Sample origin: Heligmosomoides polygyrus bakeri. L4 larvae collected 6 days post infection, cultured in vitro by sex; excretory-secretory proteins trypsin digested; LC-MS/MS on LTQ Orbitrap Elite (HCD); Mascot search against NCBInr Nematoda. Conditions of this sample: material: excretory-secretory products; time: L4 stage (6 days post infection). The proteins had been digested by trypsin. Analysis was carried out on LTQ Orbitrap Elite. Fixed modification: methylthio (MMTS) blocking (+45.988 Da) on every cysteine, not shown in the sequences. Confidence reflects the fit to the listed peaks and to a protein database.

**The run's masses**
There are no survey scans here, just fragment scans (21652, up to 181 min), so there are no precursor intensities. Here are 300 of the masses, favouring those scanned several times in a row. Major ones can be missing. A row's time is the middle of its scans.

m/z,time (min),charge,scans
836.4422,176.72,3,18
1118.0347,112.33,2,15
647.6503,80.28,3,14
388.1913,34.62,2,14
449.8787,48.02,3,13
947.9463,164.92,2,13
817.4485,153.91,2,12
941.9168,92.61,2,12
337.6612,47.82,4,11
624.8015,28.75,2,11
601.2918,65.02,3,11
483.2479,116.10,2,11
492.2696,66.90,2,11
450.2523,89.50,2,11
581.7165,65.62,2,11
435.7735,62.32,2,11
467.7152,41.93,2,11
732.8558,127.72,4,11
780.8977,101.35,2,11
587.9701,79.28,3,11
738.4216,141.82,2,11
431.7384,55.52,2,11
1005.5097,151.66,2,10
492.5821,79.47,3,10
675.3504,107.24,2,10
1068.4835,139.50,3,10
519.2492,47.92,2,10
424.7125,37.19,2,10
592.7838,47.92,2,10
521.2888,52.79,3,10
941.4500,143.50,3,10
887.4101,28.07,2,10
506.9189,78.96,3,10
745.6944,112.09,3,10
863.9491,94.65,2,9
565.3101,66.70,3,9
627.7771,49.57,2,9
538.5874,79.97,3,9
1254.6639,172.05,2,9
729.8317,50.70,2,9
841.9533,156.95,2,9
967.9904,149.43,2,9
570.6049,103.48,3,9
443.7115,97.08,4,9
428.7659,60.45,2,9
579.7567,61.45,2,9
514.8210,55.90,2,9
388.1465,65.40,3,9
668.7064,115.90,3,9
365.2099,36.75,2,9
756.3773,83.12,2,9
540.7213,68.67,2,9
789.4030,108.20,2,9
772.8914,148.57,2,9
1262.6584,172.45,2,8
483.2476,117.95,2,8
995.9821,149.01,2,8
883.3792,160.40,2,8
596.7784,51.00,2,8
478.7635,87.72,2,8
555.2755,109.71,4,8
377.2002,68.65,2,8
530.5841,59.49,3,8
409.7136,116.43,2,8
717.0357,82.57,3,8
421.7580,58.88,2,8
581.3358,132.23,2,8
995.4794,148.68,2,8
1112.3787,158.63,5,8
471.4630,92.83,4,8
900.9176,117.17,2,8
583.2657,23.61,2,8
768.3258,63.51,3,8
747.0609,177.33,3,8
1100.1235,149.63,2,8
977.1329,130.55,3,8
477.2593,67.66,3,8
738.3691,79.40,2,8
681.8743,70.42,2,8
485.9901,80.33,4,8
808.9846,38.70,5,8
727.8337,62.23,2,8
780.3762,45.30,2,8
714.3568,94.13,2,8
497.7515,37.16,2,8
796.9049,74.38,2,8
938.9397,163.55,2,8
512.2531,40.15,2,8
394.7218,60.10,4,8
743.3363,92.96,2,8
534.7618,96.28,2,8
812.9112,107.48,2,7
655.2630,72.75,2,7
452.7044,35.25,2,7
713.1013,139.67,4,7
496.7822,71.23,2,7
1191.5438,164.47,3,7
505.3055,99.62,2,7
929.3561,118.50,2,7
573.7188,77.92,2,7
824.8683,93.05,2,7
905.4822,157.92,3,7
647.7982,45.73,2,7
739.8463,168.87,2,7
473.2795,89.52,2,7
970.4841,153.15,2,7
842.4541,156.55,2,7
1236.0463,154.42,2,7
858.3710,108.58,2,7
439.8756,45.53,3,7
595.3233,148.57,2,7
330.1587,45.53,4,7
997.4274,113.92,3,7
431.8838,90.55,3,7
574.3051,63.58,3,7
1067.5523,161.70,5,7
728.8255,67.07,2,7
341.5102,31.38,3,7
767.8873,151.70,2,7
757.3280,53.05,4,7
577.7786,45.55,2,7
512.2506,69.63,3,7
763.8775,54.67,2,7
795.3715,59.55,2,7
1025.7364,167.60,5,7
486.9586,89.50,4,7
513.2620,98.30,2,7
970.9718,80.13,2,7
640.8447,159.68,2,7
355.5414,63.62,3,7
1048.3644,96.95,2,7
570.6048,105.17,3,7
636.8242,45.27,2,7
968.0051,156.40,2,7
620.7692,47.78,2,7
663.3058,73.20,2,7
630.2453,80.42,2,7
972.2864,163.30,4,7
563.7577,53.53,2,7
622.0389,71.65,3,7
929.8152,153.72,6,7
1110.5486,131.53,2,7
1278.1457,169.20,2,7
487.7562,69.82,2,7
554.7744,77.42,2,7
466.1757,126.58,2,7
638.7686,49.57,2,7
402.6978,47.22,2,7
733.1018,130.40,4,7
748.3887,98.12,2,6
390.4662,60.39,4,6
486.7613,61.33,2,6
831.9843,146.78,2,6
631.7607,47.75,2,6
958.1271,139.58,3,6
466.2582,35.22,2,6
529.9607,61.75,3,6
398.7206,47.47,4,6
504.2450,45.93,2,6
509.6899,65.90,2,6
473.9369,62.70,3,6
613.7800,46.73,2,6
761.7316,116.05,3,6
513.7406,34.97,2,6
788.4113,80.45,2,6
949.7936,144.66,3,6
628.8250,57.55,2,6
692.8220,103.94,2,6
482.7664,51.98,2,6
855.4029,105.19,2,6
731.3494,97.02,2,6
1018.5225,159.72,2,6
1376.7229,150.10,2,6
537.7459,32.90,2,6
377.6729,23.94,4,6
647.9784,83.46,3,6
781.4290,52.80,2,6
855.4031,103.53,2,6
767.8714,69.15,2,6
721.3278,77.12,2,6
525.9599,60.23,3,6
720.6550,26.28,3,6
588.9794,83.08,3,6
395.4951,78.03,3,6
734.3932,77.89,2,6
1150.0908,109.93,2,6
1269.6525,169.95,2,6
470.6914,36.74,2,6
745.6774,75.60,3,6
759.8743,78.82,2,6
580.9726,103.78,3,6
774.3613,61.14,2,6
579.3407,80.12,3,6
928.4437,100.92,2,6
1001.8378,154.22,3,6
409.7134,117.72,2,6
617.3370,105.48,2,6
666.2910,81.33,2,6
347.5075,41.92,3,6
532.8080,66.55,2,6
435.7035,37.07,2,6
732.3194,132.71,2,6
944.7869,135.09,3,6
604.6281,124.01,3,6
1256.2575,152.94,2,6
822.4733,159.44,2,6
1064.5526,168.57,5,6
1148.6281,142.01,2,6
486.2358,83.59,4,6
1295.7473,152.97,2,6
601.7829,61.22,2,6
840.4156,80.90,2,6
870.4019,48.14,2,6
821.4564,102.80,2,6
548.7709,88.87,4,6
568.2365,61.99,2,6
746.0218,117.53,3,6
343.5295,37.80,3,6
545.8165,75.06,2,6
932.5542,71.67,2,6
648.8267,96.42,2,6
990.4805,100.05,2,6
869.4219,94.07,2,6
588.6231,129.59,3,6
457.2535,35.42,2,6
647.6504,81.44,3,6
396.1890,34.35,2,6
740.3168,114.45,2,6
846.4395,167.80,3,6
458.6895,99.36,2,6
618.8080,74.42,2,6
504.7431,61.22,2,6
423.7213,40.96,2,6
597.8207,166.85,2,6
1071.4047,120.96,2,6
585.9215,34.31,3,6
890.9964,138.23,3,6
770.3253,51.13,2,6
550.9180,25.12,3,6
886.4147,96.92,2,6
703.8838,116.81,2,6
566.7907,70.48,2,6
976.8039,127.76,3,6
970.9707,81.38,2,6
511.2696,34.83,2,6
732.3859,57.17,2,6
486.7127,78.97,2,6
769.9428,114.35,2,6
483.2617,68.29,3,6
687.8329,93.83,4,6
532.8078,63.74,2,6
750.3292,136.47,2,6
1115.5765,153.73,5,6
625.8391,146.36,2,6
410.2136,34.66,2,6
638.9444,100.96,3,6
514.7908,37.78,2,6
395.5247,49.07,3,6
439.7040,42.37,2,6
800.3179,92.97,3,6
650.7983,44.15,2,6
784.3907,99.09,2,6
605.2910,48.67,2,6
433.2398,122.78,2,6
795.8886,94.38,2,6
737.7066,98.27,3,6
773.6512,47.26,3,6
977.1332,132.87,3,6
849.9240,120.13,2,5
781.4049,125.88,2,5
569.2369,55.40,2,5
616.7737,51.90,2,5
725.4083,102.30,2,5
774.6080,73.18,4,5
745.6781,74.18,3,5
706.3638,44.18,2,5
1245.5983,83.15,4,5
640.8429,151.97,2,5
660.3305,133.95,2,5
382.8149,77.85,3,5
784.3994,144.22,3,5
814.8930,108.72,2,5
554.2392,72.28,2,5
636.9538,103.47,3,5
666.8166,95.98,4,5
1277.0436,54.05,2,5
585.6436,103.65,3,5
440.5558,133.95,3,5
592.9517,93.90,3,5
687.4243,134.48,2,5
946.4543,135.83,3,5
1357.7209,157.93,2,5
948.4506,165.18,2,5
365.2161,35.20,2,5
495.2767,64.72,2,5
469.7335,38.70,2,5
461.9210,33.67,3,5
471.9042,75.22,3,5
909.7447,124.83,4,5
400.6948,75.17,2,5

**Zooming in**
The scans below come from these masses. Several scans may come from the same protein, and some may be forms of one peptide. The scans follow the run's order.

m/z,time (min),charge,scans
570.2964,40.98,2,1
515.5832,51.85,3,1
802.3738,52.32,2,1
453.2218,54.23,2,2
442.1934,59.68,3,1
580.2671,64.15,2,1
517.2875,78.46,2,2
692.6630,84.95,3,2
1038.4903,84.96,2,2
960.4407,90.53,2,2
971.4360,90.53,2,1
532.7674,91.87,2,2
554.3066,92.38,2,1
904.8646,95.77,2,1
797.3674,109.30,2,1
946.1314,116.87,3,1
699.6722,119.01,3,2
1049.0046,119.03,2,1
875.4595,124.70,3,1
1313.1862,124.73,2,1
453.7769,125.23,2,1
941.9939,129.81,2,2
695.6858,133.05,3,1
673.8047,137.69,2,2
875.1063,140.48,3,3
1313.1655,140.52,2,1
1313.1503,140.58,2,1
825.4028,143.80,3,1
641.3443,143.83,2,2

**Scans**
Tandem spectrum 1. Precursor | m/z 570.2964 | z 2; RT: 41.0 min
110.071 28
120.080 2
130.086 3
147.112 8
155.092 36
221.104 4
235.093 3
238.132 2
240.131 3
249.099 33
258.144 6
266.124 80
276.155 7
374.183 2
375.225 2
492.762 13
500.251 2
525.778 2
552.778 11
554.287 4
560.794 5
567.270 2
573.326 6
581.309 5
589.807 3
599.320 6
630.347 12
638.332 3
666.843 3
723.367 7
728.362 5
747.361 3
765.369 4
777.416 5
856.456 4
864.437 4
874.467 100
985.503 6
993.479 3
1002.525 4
Likeliest peptide: HQPFGPTVEK
Assignment confidence: confident
Explained peaks:
y1 +K 147.112
y2 +E 276.155
y3 +V 375.225
y5 +PT 573.326
y6 +G 630.347
y7 +F 777.416
y8 +P 874.467
y9 +Q 1002.525
b2 +HQ 266.124
b5 +PFG 567.270
b7 +PT 765.369
b8 +V 864.437
b9 +E 993.479
y1-NH3 130.086
y2-H2O 258.144
y8-H2O 856.456
y9-NH3 985.503
y9-H2O(2+) 492.762
b2-NH3 249.099
b7-H2O 747.361
b7-H2O(2+) 374.183
a2 238.132
internal PFGPT 500.251
internal PFGPTV 599.320
imm(H) 110.071
imm(F) 120.080

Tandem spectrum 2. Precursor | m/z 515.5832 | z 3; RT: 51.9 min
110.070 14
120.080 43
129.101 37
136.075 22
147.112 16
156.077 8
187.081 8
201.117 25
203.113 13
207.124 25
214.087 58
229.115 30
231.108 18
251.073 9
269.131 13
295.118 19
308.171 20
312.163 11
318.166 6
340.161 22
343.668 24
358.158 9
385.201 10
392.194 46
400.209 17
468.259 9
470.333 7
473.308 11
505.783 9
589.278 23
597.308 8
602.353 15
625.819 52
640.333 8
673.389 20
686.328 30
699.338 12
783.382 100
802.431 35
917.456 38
Likeliest peptide: FM[Oxidation]GPNAKPPPEMGR
Assignment confidence: probable
Explained peaks:
y5 589.278
y6 +P 686.328
y6(2+) 343.668
y7 +P 783.382
y7(2+) 392.194
y11(2+) 597.308
y12(2+) +G 625.819
y13(2+) +M[Oxidation] 699.338
internal GPNA 340.161
imm(F) 120.080

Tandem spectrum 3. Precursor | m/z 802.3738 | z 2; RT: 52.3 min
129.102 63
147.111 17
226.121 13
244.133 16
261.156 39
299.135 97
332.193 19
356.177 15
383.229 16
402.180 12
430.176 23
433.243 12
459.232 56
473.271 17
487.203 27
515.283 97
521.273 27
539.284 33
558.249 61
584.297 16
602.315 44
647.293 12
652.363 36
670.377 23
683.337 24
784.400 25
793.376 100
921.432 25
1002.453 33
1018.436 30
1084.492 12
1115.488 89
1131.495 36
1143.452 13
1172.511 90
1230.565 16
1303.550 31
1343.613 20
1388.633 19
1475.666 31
Likeliest peptide: no reliable match

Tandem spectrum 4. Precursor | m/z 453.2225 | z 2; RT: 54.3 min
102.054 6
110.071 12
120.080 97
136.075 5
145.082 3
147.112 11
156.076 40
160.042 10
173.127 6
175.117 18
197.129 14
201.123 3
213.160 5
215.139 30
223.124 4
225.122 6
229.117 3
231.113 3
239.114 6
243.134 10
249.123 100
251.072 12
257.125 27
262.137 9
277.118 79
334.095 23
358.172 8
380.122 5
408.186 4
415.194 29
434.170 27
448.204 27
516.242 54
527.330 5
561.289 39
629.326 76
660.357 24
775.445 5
Likeliest peptide: FELTGTTH
Assignment confidence: confident
Explained peaks:
y1 +H 156.076
y2 +T 257.125
y3 +T 358.172
y4 +G 415.194
y5 +T 516.242
y6 +L 629.326
b2 +FE 277.118
y2-H2O 239.114
a2 249.123
internal LT-H2O 197.129
internal LT 215.139
internal EL-H2O 225.122
internal EL 243.134
imm(E) 102.054
imm(H) 110.071
imm(F) 120.080

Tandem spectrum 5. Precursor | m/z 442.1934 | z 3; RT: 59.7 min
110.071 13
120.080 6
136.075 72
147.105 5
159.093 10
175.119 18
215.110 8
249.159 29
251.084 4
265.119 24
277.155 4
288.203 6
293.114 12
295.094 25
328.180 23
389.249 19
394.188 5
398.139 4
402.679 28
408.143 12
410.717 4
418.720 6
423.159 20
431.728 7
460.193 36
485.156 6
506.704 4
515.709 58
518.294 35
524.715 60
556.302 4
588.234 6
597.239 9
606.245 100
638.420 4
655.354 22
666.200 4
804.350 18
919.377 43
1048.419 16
Likeliest peptide: IYEDCHETLR
Assignment confidence: confident
Explained peaks:
y1 +R 175.119
y2 +L 288.203
y3 +T 389.249
y4 +E 518.294
y5 +H 655.354
y5(2+) 328.180
y6 +C 804.350
y6(2+) 402.679
y7 +D 919.377
y7(2+) 460.193
y8 +E 1048.419
y8(2+) 524.715
y9(2+) +Y 606.245
b2 +IY 277.155
y8-H2O(2+) 515.709
y9-H2O(2+) 597.239
a2 249.159
internal YE-CO 265.119
internal YE 293.114
internal YED 408.143
imm(H) 110.071
imm(Y) 136.075

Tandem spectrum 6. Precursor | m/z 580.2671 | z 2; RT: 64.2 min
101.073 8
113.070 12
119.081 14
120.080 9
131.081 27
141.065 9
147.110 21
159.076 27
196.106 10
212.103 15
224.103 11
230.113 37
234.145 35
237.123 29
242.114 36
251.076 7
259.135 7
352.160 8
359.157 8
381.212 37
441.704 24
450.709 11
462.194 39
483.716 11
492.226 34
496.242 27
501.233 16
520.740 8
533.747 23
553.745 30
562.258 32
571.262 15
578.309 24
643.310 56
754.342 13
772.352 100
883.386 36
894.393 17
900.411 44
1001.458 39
Likeliest peptide: GTTQEFDFSK
Assignment confidence: confident
Explained peaks:
y1 +K 147.110
y2 +S 234.145
y3 +F 381.212
y4 +D 496.242
y5 +F 643.310
y6 +E 772.352
y7 +Q 900.411
y7(2+) 450.709
y8 +T 1001.458
y8(2+) 501.233
b2 +GT 159.076
y6-H2O 754.342
y7-NH3 883.386
y7-H2O(2+) 441.704
y8-H2O(2+) 492.226
b2-H2O 141.065
b3-H2O 242.114
a2 131.081
p-H2O(2+) 571.262
internal TQ-H2O 212.103
internal TQ 230.113
internal TQE 359.157
imm(F) 120.080

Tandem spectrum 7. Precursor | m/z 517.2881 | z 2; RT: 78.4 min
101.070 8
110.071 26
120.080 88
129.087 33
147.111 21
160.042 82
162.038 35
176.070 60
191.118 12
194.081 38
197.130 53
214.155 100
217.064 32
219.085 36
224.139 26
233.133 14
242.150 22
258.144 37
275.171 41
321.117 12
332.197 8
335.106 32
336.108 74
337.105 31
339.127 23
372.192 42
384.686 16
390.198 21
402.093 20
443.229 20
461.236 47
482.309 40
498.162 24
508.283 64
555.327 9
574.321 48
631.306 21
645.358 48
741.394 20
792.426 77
Likeliest peptide: QIFALADQK
Assignment confidence: possible
Alternative assignments: QLFALADQK (possible)
Mass alone cannot separate the I and L versions.
Explained peaks, taking the likeliest candidate:
y1 +K 147.111
y2 +Q 275.171
y3 +D 390.198
y4 +A 461.236
y5 +L 574.321
y6 +A 645.358
y7 +F 792.426
b2 +QI 242.150
y2-NH3 258.144
b2-H2O 224.139
b3-NH3 372.192
b4-NH3 443.229
b5-H2O 555.327
b7-H2O 741.394
a1 101.070
a2 214.155
p-H2O(2+) 508.283
internal IFA 332.197
imm(F) 120.080

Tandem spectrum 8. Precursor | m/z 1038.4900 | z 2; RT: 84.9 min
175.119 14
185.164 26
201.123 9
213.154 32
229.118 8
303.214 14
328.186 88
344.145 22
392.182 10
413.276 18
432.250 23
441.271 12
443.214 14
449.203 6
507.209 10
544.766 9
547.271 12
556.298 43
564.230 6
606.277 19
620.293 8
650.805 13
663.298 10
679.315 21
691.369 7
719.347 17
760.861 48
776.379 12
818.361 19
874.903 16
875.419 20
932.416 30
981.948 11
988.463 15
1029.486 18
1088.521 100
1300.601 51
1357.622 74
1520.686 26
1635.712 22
Likeliest peptide: IVDIDYGPDPDDTLDEKR
Assignment confidence: confident
Explained peaks:
y1 +R 175.119
y2 +K 303.214
y9 1088.521
y9(2+) 544.766
y11 +PD 1300.601
y11(2+) 650.805
y12 +G 1357.622
y12(2+) 679.315
y13 +Y 1520.686
y14 +D 1635.712
y14(2+) 818.361
y15(2+) +I 874.903
y16(2+) +D 932.416
y17(2+) +V 981.948
b3 +IVD 328.186
b4 +I 441.271
b5 +D 556.298
b7 +YG 776.379
b9 +PD 988.463
a2 185.164
a4 413.276
p-H2O(2+) 1029.486
internal DI-CO 201.123
internal DI 229.118
internal DID 344.145
internal IDY 392.182
internal VDID 443.214
internal IDYG 449.203
internal DIDY 507.209

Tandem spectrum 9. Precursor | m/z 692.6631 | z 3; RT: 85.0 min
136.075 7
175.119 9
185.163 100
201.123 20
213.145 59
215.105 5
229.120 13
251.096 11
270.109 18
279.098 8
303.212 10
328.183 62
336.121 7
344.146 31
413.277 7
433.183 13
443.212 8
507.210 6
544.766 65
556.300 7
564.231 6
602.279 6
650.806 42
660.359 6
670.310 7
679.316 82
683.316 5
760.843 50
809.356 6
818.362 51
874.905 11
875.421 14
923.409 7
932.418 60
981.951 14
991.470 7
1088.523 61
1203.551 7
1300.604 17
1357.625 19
Same neutral mass as scan 8, in a different charge state and at about the same time. Recurring here: that scan's y11, y11(2+), y12, y12(2+), y14(2+), y15(2+), y16(2+) and y17(2+).
Likeliest peptide: IVDIDYGPDPDDTLDEKR
Assignment confidence: confident
Explained peaks:
y1 +R 175.119
y2 +K 303.212
y8 991.470
y9 +P 1088.523
y9(2+) 544.766
y10 +D 1203.551
y10(2+) 602.279
y11 +P 1300.604
y11(2+) 650.806
y12 +G 1357.625
y12(2+) 679.316
y13(2+) +Y 760.843
y14(2+) +D 818.362
y15(2+) +I 874.905
y16(2+) +D 932.418
y17(2+) +V 981.951
b3 +IVD 328.183
b5 +ID 556.300
y12-H2O(2+) 670.310
y14-H2O(2+) 809.356
y16-H2O(2+) 923.409
a2 185.163
internal DI-CO 201.123
internal VD 215.105
internal DI 229.120
internal GPD 270.109
internal DY 279.098
internal DYG 336.121
internal DID 344.146
internal VDID 443.212
internal DIDY 507.210
imm(Y) 136.075

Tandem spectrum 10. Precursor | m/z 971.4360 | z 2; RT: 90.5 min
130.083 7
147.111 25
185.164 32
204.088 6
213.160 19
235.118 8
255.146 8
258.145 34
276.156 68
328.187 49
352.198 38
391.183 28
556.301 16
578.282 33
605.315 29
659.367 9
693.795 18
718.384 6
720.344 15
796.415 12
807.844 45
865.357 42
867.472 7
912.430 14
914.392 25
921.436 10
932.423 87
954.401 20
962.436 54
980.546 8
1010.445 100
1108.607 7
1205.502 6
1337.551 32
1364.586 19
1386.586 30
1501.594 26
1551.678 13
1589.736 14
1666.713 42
Relative to scan 8, this peptide measures about 134.11 Da lighter. Shared peaks include that scan's b3. Moved by the same mass, divided by the ion's charge: that scan's y14 to 1501.594 (y13 here), y15(2+) to 807.844 (y14(2+) here), y16(2+) to 865.357 (y15(2+) here).
Likeliest peptide: IVDIDYGPDPDDTLDEK, carrying a sodium ion in place of a proton (+21.982 Da) at an undetermined site
Assignment confidence: probable
Explained peaks:
y1 +K 147.111
y2 +E 276.156
y3 +D 391.183
y5 +TL 605.315
y6 +D 720.344
y8 +PD 932.423
y12 1364.586
y13 +D[Cation:Na] 1501.594
y14(2+) +I 807.844
y15(2+) +D 865.357
b2 +IV 213.160
b3 +D 328.187
b5 +ID[Cation:Na] 578.282
b9 1010.445
b12 +PDD 1337.551
b14 +TL 1551.678
b15 +D 1666.713
y2-H2O 258.145
a2 185.164
p-H2O(2+) 962.436

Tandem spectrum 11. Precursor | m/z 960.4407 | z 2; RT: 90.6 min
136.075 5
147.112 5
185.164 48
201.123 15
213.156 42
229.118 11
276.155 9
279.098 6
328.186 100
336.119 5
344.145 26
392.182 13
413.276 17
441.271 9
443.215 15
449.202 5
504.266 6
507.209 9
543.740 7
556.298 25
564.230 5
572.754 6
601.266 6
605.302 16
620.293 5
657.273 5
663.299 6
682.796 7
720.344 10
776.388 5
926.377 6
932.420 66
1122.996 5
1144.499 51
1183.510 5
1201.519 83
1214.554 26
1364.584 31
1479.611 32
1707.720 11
Against scan 10, this peptide measures about 21.99 Da lighter. Shared peaks include that scan's b3, y1, y2, y6, y8 and y12. Shifted by that mass: that scan's b5 to 556.298, y13 to 1479.611.
Likeliest peptide: IVDIDYGPDPDDTLDEK
Assignment confidence: confident
Explained peaks:
y1 +K 147.112
y2 +E 276.155
y4 +LD 504.266
y6 +DT 720.344
y8 +PD 932.420
y10 +PD 1144.499
y10(2+) 572.754
y11 +G 1201.519
y11(2+) 601.266
y12 +Y 1364.584
y12(2+) 682.796
y13 +D 1479.611
y15 +DI 1707.720
b3 +IVD 328.186
b4 +I 441.271
b5 +D 556.298
b7 +YG 776.388
y11-H2O 1183.510
a2 185.164
a4 413.276
internal DI-CO 201.123
internal DI 229.118
internal DY 279.098
internal DYG 336.119
internal DID 344.145
internal IDY 392.182
internal VDID 443.215
internal IDYG 449.202
internal DIDY 507.209
internal PDDTLD 657.273
imm(Y) 136.075

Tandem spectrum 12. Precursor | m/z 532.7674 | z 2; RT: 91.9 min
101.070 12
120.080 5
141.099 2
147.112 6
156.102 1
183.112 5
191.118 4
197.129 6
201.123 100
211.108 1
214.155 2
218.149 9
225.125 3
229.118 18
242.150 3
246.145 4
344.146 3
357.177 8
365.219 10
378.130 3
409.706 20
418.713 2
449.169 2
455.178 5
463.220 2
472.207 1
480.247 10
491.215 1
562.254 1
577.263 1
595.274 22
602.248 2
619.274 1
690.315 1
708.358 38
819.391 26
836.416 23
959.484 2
Likeliest peptide: DLQLDDFAK
Assignment confidence: confident
Explained peaks:
y1 +K 147.112
y2 +A 218.149
y3 +F 365.219
y4 +D 480.247
y5 +D 595.274
y6 +L 708.358
y7 +Q 836.416
y7(2+) 418.713
b2 +DL 229.118
b3 +Q 357.177
y4-NH3 463.220
y5-H2O 577.263
y7-NH3 819.391
y7-H2O(2+) 409.706
b2-H2O 211.108
a2 201.123
internal LQ-CO 214.155
internal LQ 242.150
internal LDD 344.146
internal DDF 378.130
internal DDFA 449.169
internal QLDD 472.207
internal LDDF 491.215
imm(Q) 101.070
imm(F) 120.080

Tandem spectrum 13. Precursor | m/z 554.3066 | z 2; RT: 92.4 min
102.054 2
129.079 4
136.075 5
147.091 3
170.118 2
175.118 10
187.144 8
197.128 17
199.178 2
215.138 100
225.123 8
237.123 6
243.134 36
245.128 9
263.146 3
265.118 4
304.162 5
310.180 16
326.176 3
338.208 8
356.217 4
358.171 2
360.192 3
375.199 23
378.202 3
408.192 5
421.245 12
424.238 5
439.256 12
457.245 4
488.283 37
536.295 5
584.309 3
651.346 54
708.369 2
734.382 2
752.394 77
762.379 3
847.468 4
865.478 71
Likeliest peptide: EILTYLAER
Assignment confidence: confident
Explained peaks:
y1 +R 175.118
y2 +E 304.162
y3 +A 375.199
y4 +L 488.283
y5 +Y 651.346
y5(2+) 326.176
y6 +T 752.394
y7 +L 865.478
b2 +EI 243.134
b3 +L 356.217
y3-NH3 358.171
y6-H2O 734.382
y7-H2O 847.468
y7-H2O(2+) 424.238
b2-H2O 225.123
b3-H2O 338.208
b4-H2O 439.256
a1 102.054
a2 215.138
internal TY-CO 237.123
internal TY 265.118
internal LTY-H2O 360.192
internal LTY 378.202
imm(Y) 136.075

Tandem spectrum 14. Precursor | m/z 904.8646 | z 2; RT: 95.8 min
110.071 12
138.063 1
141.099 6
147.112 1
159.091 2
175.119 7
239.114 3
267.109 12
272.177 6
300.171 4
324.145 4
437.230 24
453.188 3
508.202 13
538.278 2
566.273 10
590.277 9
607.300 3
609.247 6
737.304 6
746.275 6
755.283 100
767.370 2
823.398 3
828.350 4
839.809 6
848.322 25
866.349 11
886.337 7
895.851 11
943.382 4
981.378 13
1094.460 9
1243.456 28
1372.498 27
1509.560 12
Likeliest peptide: IWHECLDEQTPCSR
Assignment confidence: confident
Explained peaks:
y1 +R 175.119
y4 +PCS 508.202
y5 +T 609.247
y6 +Q 737.304
y7 +E 866.349
y8 +D 981.378
y9 +L 1094.460
y10 +C 1243.456
y11 +E 1372.498
y12 +H 1509.560
y12(2+) 755.283
y13(2+) +W 848.322
b2 +IW 300.171
b3 +H 437.230
b4 +E 566.273
b6 +CL 828.350
b7 +D 943.382
y12-H2O(2+) 746.275
y13-NH3(2+) 839.809
a2 272.177
a4 538.278
p-H2O(2+) 895.851
internal HE-CO 239.114
internal HE 267.109
internal WH 324.145
internal WHE 453.188
imm(H) 110.071
imm(W) 159.091

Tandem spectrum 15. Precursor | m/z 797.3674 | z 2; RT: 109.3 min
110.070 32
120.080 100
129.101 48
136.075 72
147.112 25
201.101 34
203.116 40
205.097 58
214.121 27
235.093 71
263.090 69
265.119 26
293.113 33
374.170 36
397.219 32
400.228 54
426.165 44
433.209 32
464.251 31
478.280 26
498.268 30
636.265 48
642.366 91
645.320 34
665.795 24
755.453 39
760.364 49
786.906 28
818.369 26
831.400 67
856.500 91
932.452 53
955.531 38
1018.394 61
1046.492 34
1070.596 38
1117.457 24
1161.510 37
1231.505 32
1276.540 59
Likeliest peptide: FGLDDNTADFTGHAL
Assignment confidence: probable
Explained peaks:
y4 397.219
y5 +T 498.268
y7 +DF 760.364
y8 +A 831.400
y9 +T 932.452
y10 +N 1046.492
y11 +D 1161.510
y12 +D 1276.540
b2 +FG 205.097
b4 +LD 433.209
imm(H) 110.070
imm(F) 120.080

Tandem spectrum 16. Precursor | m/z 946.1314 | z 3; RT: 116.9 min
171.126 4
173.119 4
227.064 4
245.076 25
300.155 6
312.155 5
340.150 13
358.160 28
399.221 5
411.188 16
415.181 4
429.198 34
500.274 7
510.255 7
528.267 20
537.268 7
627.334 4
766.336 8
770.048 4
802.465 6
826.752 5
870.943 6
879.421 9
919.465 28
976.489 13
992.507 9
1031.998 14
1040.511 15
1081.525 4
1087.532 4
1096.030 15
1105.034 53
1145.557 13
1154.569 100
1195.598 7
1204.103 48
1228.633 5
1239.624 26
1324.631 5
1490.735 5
Likeliest peptide: EDLAVVEQNPHLFDHVIINDNFEK as its M+1 isotope
Assignment confidence: probable
Explained peaks:
y4 537.268
y6 +ND 766.336
y7 +I 879.421
y8 +I 992.507
y10 +HV 1228.633
y12 +FD 1490.735
y14(2+) +HL 870.943
y15(2+) +P 919.465
y16(2+) +N 976.489
y17(2+) +Q 1040.511
y18(2+) +E 1105.034
y19(2+) +V 1154.569
y20(2+) +V 1204.103
y21(2+) +A 1239.624
y21(3+) 826.752
b2 +ED 245.076
b3 +L 358.160
b4 +A 429.198
b5 +V 528.267
b6 +V 627.334
y17-NH3(2+) 1031.998
y18-H2O(2+) 1096.030
y19-H2O(2+) 1145.557
y20-NH3(2+) 1195.598
b2-H2O 227.064
b3-H2O 340.150
b4-H2O 411.188
b5-H2O 510.255
a5 500.274
internal DLA 300.155
internal DLAV 399.221

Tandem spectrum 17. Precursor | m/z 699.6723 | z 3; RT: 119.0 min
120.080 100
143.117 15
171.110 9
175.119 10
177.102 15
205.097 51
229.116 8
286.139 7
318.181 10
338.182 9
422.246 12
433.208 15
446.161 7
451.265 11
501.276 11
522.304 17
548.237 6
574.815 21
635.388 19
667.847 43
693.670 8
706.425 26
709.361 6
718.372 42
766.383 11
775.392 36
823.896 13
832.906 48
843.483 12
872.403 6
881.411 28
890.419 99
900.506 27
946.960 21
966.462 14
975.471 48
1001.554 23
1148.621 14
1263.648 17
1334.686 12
Relative to scan 15, the neutral mass is about 503.27 Da heavier. Recurring here: that scan's b2 and b4. Shifted by that mass: scan 15's y4 to 900.506 (y8 here), y5 to 1001.554 (y9 here), y7 to 1263.648 (y11 here), y8 to 1334.686 (y12 here).
Likeliest peptide: FGLDDNTADFTGHALALYR
Assignment confidence: confident
Explained peaks:
y1 +R 175.119
y2 +Y 338.182
y3 +L 451.265
y4 +A 522.304
y5 +L 635.388
y6 +A 706.425
y7 +H 843.483
y7(2+) 422.246
y8 +G 900.506
y9 +T 1001.554
y9(2+) 501.276
y10 +F 1148.621
y10(2+) 574.815
y11 +D 1263.648
y12 +A 1334.686
y12(2+) 667.847
y13(2+) +T 718.372
y14(2+) +N 775.392
y15(2+) +D 832.906
y16(2+) +D 890.419
y17(2+) +L 946.960
y18(2+) +G 975.471
b2 +FG 205.097
b3 +L 318.181
b4 +D 433.208
b5 +D 548.237
y13-H2O(2+) 709.361
y14-H2O(2+) 766.383
y15-H2O(2+) 823.896
y16-H2O(2+) 881.411
y18-H2O(2+) 966.462
a2 177.102
p-H2O(3+) 693.670
internal GLD 286.139
imm(F) 120.080

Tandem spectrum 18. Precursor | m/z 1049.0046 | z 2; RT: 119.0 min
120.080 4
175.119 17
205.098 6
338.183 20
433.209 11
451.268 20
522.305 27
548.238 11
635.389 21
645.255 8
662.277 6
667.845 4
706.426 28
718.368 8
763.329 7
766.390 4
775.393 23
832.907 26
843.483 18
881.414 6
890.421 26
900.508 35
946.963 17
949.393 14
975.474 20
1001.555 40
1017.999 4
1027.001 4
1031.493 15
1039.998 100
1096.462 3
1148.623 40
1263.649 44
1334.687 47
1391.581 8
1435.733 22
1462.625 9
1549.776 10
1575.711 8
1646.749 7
The same neutral mass as scan 17, in a different charge state and at about the same time. The peaks in common include that scan's y12, y12(2+), y13(2+), y14(2+), y15(2+), y16(2+), y17(2+) and y18(2+).
Likeliest peptide: FGLDDNTADFTGHALALYR
Assignment confidence: confident
Explained peaks:
y1 +R 175.119
y2 +Y 338.183
y3 +L 451.268
y4 +A 522.305
y5 +L 635.389
y6 +A 706.426
y7 +H 843.483
y8 +G 900.508
y9 +T 1001.555
y10 +F 1148.623
y11 +D 1263.649
y12 +A 1334.687
y12(2+) 667.845
y13 +T 1435.733
y13(2+) 718.368
y14 +N 1549.776
y14(2+) 775.393
y15(2+) +D 832.907
y16(2+) +D 890.421
y17(2+) +L 946.963
y18(2+) +G 975.474
b2 +FG 205.098
b4 +LD 433.209
b5 +D 548.238
b6 +N 662.277
b7 +T 763.329
b9 +AD 949.393
b10 +F 1096.462
b13 +TGH 1391.581
b14 +A 1462.625
b15 +L 1575.711
b16 +A 1646.749
y14-H2O(2+) 766.390
y16-H2O(2+) 881.414
b6-NH3 645.255
p-H2O(2+) 1039.998
imm(F) 120.080

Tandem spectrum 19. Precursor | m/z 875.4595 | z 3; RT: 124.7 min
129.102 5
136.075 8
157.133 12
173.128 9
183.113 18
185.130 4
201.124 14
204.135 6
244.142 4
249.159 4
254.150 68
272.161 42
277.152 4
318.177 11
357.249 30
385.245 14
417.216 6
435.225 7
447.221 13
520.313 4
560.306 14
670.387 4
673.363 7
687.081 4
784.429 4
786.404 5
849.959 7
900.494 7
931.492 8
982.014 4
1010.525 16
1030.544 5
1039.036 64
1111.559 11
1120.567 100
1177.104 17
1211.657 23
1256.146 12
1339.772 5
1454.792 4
Likeliest peptide: LSAIYGGTYMLDKPVDNLIIENGK
Assignment confidence: confident
Explained peaks:
y2 +GK 204.135
y3 +N 318.177
y4 +E 447.221
y5 +I 560.306
y11 1211.657
y12(2+) +K 670.387
y13 +D 1454.792
y15(2+) +ML 849.959
y16(2+) +Y 931.492
y17(2+) +T 982.014
y18(2+) +G 1010.525
y19(2+) +G 1039.036
y20(2+) +Y 1120.567
y21(2+) +I 1177.104
y23(2+) +SA 1256.146
b2 +LS 201.124
b3 +A 272.161
b4 +I 385.245
y1-H2O 129.102
y20-H2O(2+) 1111.559
b2-H2O 183.113
b3-H2O 254.150
a2 173.128
a4 357.249
internal AI-CO 157.133
internal AI 185.130
internal IY-CO 249.159
internal IY 277.152
internal SAIY 435.225
imm(Y) 136.075

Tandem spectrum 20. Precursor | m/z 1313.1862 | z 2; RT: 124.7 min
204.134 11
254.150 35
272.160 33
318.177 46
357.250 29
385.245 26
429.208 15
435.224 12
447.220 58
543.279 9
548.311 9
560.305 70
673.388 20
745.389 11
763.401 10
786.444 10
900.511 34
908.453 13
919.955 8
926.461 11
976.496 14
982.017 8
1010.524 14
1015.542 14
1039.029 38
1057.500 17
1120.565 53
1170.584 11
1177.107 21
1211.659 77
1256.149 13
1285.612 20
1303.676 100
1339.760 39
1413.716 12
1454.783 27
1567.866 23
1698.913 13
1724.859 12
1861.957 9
Likeliest peptide: LSAIYGGTYMLDKPVDNLIIENGK as its M+1 isotope
Assignment confidence: confident
Explained peaks:
y2 +GK 204.134
y3 +N 318.177
y4 +E 447.220
y5 +I 560.305
y6 +I 673.388
y8 +NL 900.511
y9 +D 1015.542
y11 +PV 1211.659
y12 +K 1339.760
y13 +D 1454.783
y14 +L 1567.866
y15 +M 1698.913
y16 +Y 1861.957
y17(2+) +T 982.017
y18(2+) +G 1010.524
y19(2+) +G 1039.029
y20(2+) +Y 1120.565
y21(2+) +I 1177.107
y23(2+) +SA 1256.149
b3 +LSA 272.160
b4 +I 385.245
b5 +Y 548.311
b8 +GGT 763.401
b9 +Y 926.461
b10 +M 1057.500
b11 +L 1170.584
b12 +D 1285.612
b13 +K 1413.716
b16 +PVD 1724.859
b17(2+) +N 919.955
b18(2+) +L 976.496
y4-H2O 429.208
y5-NH3 543.279
b3-H2O 254.150
b8-H2O 745.389
b9-H2O 908.453
a4 357.250
p-H2O(2+) 1303.676
internal SAIY 435.224

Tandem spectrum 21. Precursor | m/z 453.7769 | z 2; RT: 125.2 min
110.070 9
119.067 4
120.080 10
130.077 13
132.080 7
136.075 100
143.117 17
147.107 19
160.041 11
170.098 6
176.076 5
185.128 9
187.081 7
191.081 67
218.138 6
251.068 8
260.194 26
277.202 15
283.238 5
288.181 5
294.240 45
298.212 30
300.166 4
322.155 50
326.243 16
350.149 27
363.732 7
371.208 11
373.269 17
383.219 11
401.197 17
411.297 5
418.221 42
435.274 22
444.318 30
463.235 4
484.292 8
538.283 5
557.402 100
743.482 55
Likeliest peptide: YWLALLK
Assignment confidence: possible
Explained peaks:
y2 +LK 260.194
y4 +AL 444.318
y5 +L 557.402
y6 +W 743.482
b2 +YW 350.149
b3 +L 463.235
y6-NH3(2+) 363.732
a2 322.155
internal LA 185.128
internal LAL 298.212
internal WLA 371.208
internal LALL 411.297
internal WLAL 484.292
imm(Y) 136.075

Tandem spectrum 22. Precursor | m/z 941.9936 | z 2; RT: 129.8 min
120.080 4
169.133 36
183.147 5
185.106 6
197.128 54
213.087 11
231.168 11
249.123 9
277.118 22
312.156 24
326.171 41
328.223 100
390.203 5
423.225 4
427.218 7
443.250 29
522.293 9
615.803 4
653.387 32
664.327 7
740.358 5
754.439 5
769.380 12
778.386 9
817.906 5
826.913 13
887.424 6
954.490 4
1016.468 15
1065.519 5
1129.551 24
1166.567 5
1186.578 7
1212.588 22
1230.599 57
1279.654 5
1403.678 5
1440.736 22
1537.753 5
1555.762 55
Likeliest peptide: FELTGTTHELTPIDPVL
Assignment confidence: confident
Explained peaks:
y2 +VL 231.168
y3 +P 328.223
y4 +D 443.250
y6 +PI 653.387
y7 +T 754.439
b2 +FE 277.118
b3 +L 390.203
b8 887.424
b9 +E 1016.468
b10 +L 1129.551
b11 +T 1230.599
b11(2+) 615.803
b12(2+) +P 664.327
b13 +I 1440.736
b14 +D 1555.762
b14(2+) 778.386
b15(2+) +P 826.913
b11-H2O 1212.588
b14-H2O 1537.753
b14-H2O(2+) 769.380
b15-H2O(2+) 817.906
a2 249.123
internal PV-CO 169.133
internal PV 197.128
internal DP 213.087
internal DPV 312.156
internal PID 326.171
internal PIDP 423.225
internal TPID 427.218
internal PIDPV 522.293
imm(F) 120.080

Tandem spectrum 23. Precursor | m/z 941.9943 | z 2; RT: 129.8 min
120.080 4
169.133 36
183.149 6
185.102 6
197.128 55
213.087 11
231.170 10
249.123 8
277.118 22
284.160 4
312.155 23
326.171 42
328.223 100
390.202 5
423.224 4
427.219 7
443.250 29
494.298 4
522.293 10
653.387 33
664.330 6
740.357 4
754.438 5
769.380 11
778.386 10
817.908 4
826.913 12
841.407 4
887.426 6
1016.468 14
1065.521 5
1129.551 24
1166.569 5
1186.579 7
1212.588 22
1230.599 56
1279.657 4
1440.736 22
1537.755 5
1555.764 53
The same precursor as scan 22 and at about the same time. The peaks in common include that scan's b14, b14(2+), b15(2+), y2, y3, y4, y6 and y7.
Likeliest peptide: FELTGTTHELTPIDPVL
Assignment confidence: confident
Explained peaks:
y2 +VL 231.170
y3 +P 328.223
y4 +D 443.250
y6 +PI 653.387
y7 +T 754.438
b2 +FE 277.118
b3 +L 390.202
b8 887.426
b9 +E 1016.468
b10 +L 1129.551
b11 +T 1230.599
b12(2+) +P 664.330
b13 +I 1440.736
b14 +D 1555.764
b14(2+) 778.386
b15(2+) +P 826.913
b11-H2O 1212.588
b14-H2O 1537.755
b14-H2O(2+) 769.380
b15-H2O(2+) 817.908
a2 249.123
internal PV-CO 169.133
internal PV 197.128
internal DP 213.087
internal DPV 312.155
internal PID 326.171
internal PIDP 423.224
internal TPID 427.219
internal PIDPV 522.293
imm(F) 120.080

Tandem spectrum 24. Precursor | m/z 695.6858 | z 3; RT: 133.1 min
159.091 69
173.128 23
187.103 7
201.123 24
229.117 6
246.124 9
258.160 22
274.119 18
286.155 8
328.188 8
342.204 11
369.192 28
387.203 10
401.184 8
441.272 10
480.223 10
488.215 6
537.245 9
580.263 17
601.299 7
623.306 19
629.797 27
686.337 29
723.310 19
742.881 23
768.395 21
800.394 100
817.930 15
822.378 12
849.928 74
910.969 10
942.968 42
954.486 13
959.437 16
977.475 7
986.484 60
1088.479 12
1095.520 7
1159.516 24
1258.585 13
Likeliest peptide: ISWVDLLVAEHVADM[Oxidation]TNR
Assignment confidence: confident
Explained peaks:
y4 537.245
y6 +AD 723.310
y7 +V 822.378
y8 +H 959.437
y8(2+) 480.223
y9 +E 1088.479
y10 +A 1159.516
y10(2+) 580.263
y11 +V 1258.585
y11(2+) 629.797
y12(2+) +L 686.337
y13(2+) +L 742.881
y14(2+) +D 800.394
y15(2+) +V 849.928
y16(2+) +W 942.968
y17(2+) +S 986.484
b2 +IS 201.123
b3 +W 387.203
b5 +VD 601.299
y10-CH4SO 1095.520
y14-CH4SO(2+) 768.395
y15-CH4SO(2+) 817.930
y16-CH4SO(2+) 910.969
y17-CH4SO(2+) 954.486
y17-H2O(2+) 977.475
b3-H2O 369.192
a2 173.128
internal DL 229.117
internal SW-CO 246.124
internal WV-CO 258.160
internal SW 274.119
internal WV 286.155
internal VDL 328.188
internal DLL 342.204
internal WVD 401.184
internal VDLL 441.272
internal SWVD 488.215
imm(W) 159.091

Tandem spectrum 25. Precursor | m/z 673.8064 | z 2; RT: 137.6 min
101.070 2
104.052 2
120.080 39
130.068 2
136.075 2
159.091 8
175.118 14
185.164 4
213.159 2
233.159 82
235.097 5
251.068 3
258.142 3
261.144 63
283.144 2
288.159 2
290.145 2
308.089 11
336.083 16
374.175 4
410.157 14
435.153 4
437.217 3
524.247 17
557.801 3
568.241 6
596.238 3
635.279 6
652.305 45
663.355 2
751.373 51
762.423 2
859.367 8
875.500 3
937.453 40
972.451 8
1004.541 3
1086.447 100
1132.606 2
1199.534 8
Likeliest peptide: FLCWVQSFDR
Assignment confidence: confident
Explained peaks:
y1 +R 175.118
y2 +D 290.145
y3 +F 437.217
y4 +S 524.247
y5 +Q 652.305
y6 +V 751.373
y7 +W 937.453
y8 +C 1086.447
y9 +L 1199.534
b3 +FLC 410.157
b4 +W 596.238
y5-NH3 635.279
a4 568.241
internal CW-CO 308.089
internal CW 336.083
internal CWV 435.153
imm(Q) 101.070
imm(F) 120.080
imm(W) 159.091

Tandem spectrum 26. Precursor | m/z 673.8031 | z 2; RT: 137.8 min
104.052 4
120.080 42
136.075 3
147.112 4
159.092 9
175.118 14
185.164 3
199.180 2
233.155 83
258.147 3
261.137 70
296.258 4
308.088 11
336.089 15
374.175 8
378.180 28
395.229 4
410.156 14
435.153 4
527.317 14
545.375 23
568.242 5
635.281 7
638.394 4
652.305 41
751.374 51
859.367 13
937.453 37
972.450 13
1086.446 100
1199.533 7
The same precursor as scan 25 and at about the same time. The peaks in common include scan 25's b3, y1, y5, y6, y7, y8 and y9.
Likeliest peptide: FLCWVQSFDR
Assignment confidence: confident
Explained peaks:
y1 +R 175.118
y5 652.305
y6 +V 751.374
y7 +W 937.453
y8 +C 1086.446
y9 +L 1199.533
b3 +FLC 410.156
y5-NH3 635.281
internal CWV 435.153
imm(F) 120.080
imm(W) 159.092

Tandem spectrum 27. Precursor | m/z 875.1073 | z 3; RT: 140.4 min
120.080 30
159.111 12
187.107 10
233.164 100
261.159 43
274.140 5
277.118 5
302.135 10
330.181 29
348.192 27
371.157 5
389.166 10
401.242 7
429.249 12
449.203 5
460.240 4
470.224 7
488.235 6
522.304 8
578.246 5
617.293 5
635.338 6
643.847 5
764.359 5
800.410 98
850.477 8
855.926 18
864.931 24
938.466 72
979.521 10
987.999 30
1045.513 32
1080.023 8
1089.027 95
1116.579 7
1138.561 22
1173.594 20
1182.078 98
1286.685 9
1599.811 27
Likeliest peptide: FISVSDVFEPTDLGHESQIFISR
Assignment confidence: confident
Explained peaks:
y4 522.304
y7 +SQI 850.477
y8 +E 979.521
y9 +H 1116.579
y10 +G 1173.594
y11 +L 1286.685
y11(2+) 643.847
y14 +PTD 1599.811
y14(2+) 800.410
y15(2+) +E 864.931
y16(2+) +F 938.466
y17(2+) +V 987.999
y18(2+) +D 1045.513
y19(2+) +S 1089.027
y20(2+) +V 1138.561
y21(2+) +S 1182.078
b2 +FI 261.159
b3 +S 348.192
y11-NH3(2+) 635.338
y15-H2O(2+) 855.926
y19-H2O(2+) 1080.023
b3-H2O 330.181
b4-H2O 429.249
a2 233.164
internal SV-CO 159.111
internal SV 187.107
internal SVS 274.140
internal FE 277.118
internal VSD 302.135
internal SVSD 389.166
internal SDVF 449.203
imm(F) 120.080

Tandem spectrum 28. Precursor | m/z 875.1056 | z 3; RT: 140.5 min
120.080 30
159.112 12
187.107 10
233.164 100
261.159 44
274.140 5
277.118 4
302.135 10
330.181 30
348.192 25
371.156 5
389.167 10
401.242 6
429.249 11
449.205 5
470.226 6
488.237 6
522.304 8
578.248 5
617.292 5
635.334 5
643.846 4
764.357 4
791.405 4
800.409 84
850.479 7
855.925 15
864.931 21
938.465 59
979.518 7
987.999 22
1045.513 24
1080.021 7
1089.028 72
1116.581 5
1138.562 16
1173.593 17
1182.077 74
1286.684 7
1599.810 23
The same precursor as scan 27 and at about the same time. Shared peaks include that scan's y14(2+), y15(2+), y16(2+), y17(2+), y18(2+), y19(2+), y20(2+) and y21(2+).
Likeliest peptide: FISVSDVFEPTDLGHESQIFISR
Assignment confidence: confident
Explained peaks:
y4 522.304
y7 +SQI 850.479
y8 +E 979.518
y9 +H 1116.581
y10 +G 1173.593
y11 +L 1286.684
y11(2+) 643.846
y14 +PTD 1599.810
y14(2+) 800.409
y15(2+) +E 864.931
y16(2+) +F 938.465
y17(2+) +V 987.999
y18(2+) +D 1045.513
y19(2+) +S 1089.028
y20(2+) +V 1138.562
y21(2+) +S 1182.077
b2 +FI 261.159
b3 +S 348.192
y11-NH3(2+) 635.334
y14-H2O(2+) 791.405
y15-H2O(2+) 855.925
y19-H2O(2+) 1080.021
b3-H2O 330.181
b4-H2O 429.249
a2 233.164
internal SV-CO 159.112
internal SV 187.107
internal SVS 274.140
internal FE 277.118
internal VSD 302.135
internal SVSD 389.167
internal SDVF 449.205
imm(F) 120.080

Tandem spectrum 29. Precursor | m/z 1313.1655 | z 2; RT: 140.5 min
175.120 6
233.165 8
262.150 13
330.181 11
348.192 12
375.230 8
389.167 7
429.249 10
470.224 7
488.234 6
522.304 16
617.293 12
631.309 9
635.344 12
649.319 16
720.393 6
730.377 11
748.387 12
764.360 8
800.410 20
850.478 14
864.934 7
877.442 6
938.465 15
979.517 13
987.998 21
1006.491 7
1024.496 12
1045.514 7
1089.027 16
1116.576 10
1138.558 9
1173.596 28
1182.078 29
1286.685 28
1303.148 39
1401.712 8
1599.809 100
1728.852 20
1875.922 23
Likeliest peptide: FISVSDVFEPTDLGHESQIFISR as its M+2 isotope
Assignment confidence: probable
Explained peaks:
y1 +R 175.120
y2 +S 262.150
y4 +FI 522.304
y7 +SQI 850.478
y8 +E 979.517
y9 +H 1116.576
y10 +G 1173.596
y11 +L 1286.685
y12 +D 1401.712
y14 +PT 1599.809
y14(2+) 800.410
y15 +E 1728.852
y15(2+) 864.934
y16 +F 1875.922
y16(2+) 938.465
y17(2+) +V 987.998
y18(2+) +D 1045.514
y19(2+) +S 1089.027
y20(2+) +V 1138.558
y21(2+) +S 1182.078
b3 +FIS 348.192
b6 +VSD 649.319
b7 +V 748.387
b9 +FE 1024.496
b3-H2O 330.181
b4-H2O 429.249
b6-H2O 631.309
b7-H2O 730.377
b8-H2O 877.442
b9-H2O 1006.491
a2 233.165
a7 720.393
p-H2O(2+) 1303.148
internal SVSD 389.167

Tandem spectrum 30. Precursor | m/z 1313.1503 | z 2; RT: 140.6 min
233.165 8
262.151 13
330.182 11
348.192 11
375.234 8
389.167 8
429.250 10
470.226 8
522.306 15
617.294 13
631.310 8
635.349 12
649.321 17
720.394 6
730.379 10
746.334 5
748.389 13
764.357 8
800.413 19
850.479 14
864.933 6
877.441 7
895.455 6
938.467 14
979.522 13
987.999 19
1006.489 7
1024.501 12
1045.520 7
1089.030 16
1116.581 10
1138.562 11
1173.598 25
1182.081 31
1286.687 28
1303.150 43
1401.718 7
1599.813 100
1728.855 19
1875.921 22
Likeliest peptide: FISVSDVFEPTDLGHESQIFISR as its M+2 isotope
Assignment confidence: probable
Explained peaks:
y2 +SR 262.151
y3 +I 375.234
y4 +F 522.306
y7 +SQI 850.479
y8 +E 979.522
y9 +H 1116.581
y10 +G 1173.598
y11 +L 1286.687
y12 +D 1401.718
y14 +PT 1599.813
y14(2+) 800.413
y15 +E 1728.855
y15(2+) 864.933
y16 +F 1875.921
y16(2+) 938.467
y17(2+) +V 987.999
y18(2+) +D 1045.520
y19(2+) +S 1089.030
y20(2+) +V 1138.562
y21(2+) +S 1182.081
b3 +FIS 348.192
b6 +VSD 649.321
b7 +V 748.389
b8 +F 895.455
b9 +E 1024.501
b3-H2O 330.182
b4-H2O 429.250
b6-H2O 631.310
b7-H2O 730.379
b8-H2O 877.441
b9-H2O 1006.489
a2 233.165
a7 720.394
p-H2O(2+) 1303.150
internal SVSD 389.167

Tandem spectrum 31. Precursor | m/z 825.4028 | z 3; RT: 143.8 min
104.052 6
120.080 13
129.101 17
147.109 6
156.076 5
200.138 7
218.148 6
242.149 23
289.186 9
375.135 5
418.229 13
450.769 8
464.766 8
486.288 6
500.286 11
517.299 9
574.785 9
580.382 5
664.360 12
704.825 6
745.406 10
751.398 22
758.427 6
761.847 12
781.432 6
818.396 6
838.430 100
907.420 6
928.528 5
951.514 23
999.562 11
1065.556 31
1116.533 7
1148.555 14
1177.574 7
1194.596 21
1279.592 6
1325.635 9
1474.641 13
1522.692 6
Likeliest peptide: IQKPISNFACMENISSFVEAAK as its M+1 isotope
Assignment confidence: confident
Explained peaks:
y2 +AK 218.148
y3 +A 289.186
y4 +E 418.229
y5 +V 517.299
y6 +F 664.360
y7 +S 751.398
y8 +S 838.430
y9 +I 951.514
y10 +N 1065.556
y11 +E 1194.596
y12 +M 1325.635
y13 +C 1474.641
y20(2+) 1116.533
b2 +IQ 242.149
b5 +KPI 580.382
b8 +SNF 928.528
b8(2+) 464.766
b9 +A 999.562
b9(2+) 500.286
b10 +C 1148.555
b10(2+) 574.785
b11 +M 1279.592
b12(2+) +E 704.825
b13 +N 1522.692
b13(2+) 761.847
b14(2+) +I 818.396
y1-H2O 129.101
y2-H2O 200.138
y11-NH3 1177.574
internal MEN 375.135
imm(M) 104.052
imm(F) 120.080

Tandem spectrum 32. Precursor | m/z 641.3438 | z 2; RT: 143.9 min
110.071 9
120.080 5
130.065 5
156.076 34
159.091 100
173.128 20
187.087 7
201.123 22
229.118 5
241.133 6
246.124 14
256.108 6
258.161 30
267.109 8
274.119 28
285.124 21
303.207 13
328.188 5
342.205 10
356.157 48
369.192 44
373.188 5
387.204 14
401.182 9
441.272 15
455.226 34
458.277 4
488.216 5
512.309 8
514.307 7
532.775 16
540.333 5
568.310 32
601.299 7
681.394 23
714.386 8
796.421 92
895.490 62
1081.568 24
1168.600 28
Against scan 24, this peptide measures about 803.36 Da lighter. Recurring here: scan 24's b2, b3 and b5. Moved by the same mass: that scan's y8 to 156.076 (y1 here), y10 to 356.157 (y3 here), y11 to 455.226 (y4 here).
Likeliest peptide: ISWVDLLVAEH
Assignment confidence: confident
Explained peaks:
y1 +H 156.076
y3 +AE 356.157
y4 +V 455.226
y5 +L 568.310
y6 +L 681.394
y7 +D 796.421
y8 +V 895.490
y9 +W 1081.568
y10 +S 1168.600
b2 +IS 201.123
b3 +W 387.204
b5 +VD 601.299
b6 +L 714.386
y2-H2O 267.109
b3-H2O 369.192
a2 173.128
internal DL 229.118
internal SW-CO 246.124
internal SW-H2O 256.108
internal SW 274.119
internal VDL 328.188
internal DLL 342.205
internal SWV 373.188
internal WVD 401.182
internal VDLL 441.272
internal SWVD 488.216
imm(H) 110.071
imm(W) 159.091

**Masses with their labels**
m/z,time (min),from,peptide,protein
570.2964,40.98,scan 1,HQPFGPTVEK,Rab GDP dissociation inhibitor (A0A183FNT2)
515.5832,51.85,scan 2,FM[Oxidation]GPNAKPPPEMGR,Rab GDP dissociation inhibitor (A0A183FNT2)
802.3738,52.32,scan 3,unknown,-
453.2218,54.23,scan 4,FELTGTTH,Transthyretin-like family protein (A0A183FJF0)
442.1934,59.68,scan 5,IYEDCHETLR,Bis(5'-nucleosyl)-tetraphosphatase [asymmetrical] (A0A183FQ35)
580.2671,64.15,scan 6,GTTQEFDFSK,Rab GDP dissociation inhibitor (A0A183FNT2)
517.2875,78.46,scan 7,QIFALADQK (I or L uncertain),glutathione transferase (Q9NJQ6)
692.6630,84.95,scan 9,IVDIDYGPDPDDTLDEKR,Transthyretin-like family protein (A0A183FJF0)
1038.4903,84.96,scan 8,IVDIDYGPDPDDTLDEKR,Transthyretin-like family protein (A0A183FJF0)
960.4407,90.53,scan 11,IVDIDYGPDPDDTLDEK,Transthyretin-like family protein (A0A183FJF0)
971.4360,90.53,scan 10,IVDIDYGPDPDDTLDEK with a sodium ion in place of a proton (+21.982 Da); the site is not settled,Transthyretin-like family protein (A0A183FJF0)
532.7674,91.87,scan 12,DLQLDDFAK,Ldh_1_C domain-containing protein (A0A183G8Q9)
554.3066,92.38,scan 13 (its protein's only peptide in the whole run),EILTYLAER,ACT domain-containing protein (A0A183GSM9) (rests on one peptide)
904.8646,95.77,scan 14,IWHECLDEQTPCSR,Transthyretin-like family protein (A0A183FJF0)
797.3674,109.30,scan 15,FGLDDNTADFTGHAL,Rab GDP dissociation inhibitor (A0A183FNT2)
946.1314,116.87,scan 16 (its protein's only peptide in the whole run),EDLAVVEQNPHLFDHVIINDNFEK as its M+1 isotope,rRNA adenine N(6)-methyltransferase (A0A3P7Z0H5) (rests on one peptide)
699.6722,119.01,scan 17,FGLDDNTADFTGHALALYR,Rab GDP dissociation inhibitor (A0A183FNT2)
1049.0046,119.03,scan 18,FGLDDNTADFTGHALALYR,Rab GDP dissociation inhibitor (A0A183FNT2)
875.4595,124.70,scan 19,LSAIYGGTYMLDKPVDNLIIENGK,Rab GDP dissociation inhibitor (A0A183FNT2)
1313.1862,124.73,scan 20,LSAIYGGTYMLDKPVDNLIIENGK as its M+1 isotope,Rab GDP dissociation inhibitor (A0A183FNT2)
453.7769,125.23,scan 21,YWLALLK (uncertain),"Bis(5'-nucleosyl)-tetraphosphatase [asymmetrical] (A0A183FQ35), if the peptide is right"
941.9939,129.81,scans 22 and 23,FELTGTTHELTPIDPVL,Transthyretin-like family protein (A0A183FJF0)
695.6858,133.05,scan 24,ISWVDLLVAEHVADM[Oxidation]TNR,glutathione transferase (Q9NJQ6)
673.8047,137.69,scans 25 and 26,FLCWVQSFDR,Rab GDP dissociation inhibitor (A0A183FNT2)
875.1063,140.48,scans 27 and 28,FISVSDVFEPTDLGHESQIFISR,Rab GDP dissociation inhibitor (A0A183FNT2)
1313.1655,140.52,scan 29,FISVSDVFEPTDLGHESQIFISR as its M+2 isotope,Rab GDP dissociation inhibitor (A0A183FNT2)
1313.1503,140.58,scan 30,FISVSDVFEPTDLGHESQIFISR as its M+2 isotope,Rab GDP dissociation inhibitor (A0A183FNT2)
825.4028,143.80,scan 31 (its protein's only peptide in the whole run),IQKPISNFACMENISSFVEAAK as its M+1 isotope,Calponin-homology (CH) domain-containing protein (A0A183G6K9) (rests on one peptide)
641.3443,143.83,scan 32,ISWVDLLVAEH,glutathione transferase (Q9NJQ6)

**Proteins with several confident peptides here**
- Scans 1, 2, 6, 15, 17, 18, 19, 20, 25, 26, 27, 28, 29 and 30: 8 peptides of Rab GDP dissociation inhibitor (HPBE_LOCUS9202, A0A183FNT2). These scans cover residues 56-69, 144-153, 176-194, 199-208, 241-264, 380-402 and 424-433 of its 443 residues.
- Scans 4, 8, 9, 10, 11, 14, 22 and 23: 5 peptides of Transthyretin-like family protein (HPBE_LOCUS7136, A0A183FJF0). These scans cover residues 46-63, 70-86 and 88-101 of its 143 residues.
- Scans 7, 24 and 32: 3 peptides of glutathione transferase (Q9NJQ6). These scans cover residues 18-26 and 151-168 of its 204 residues.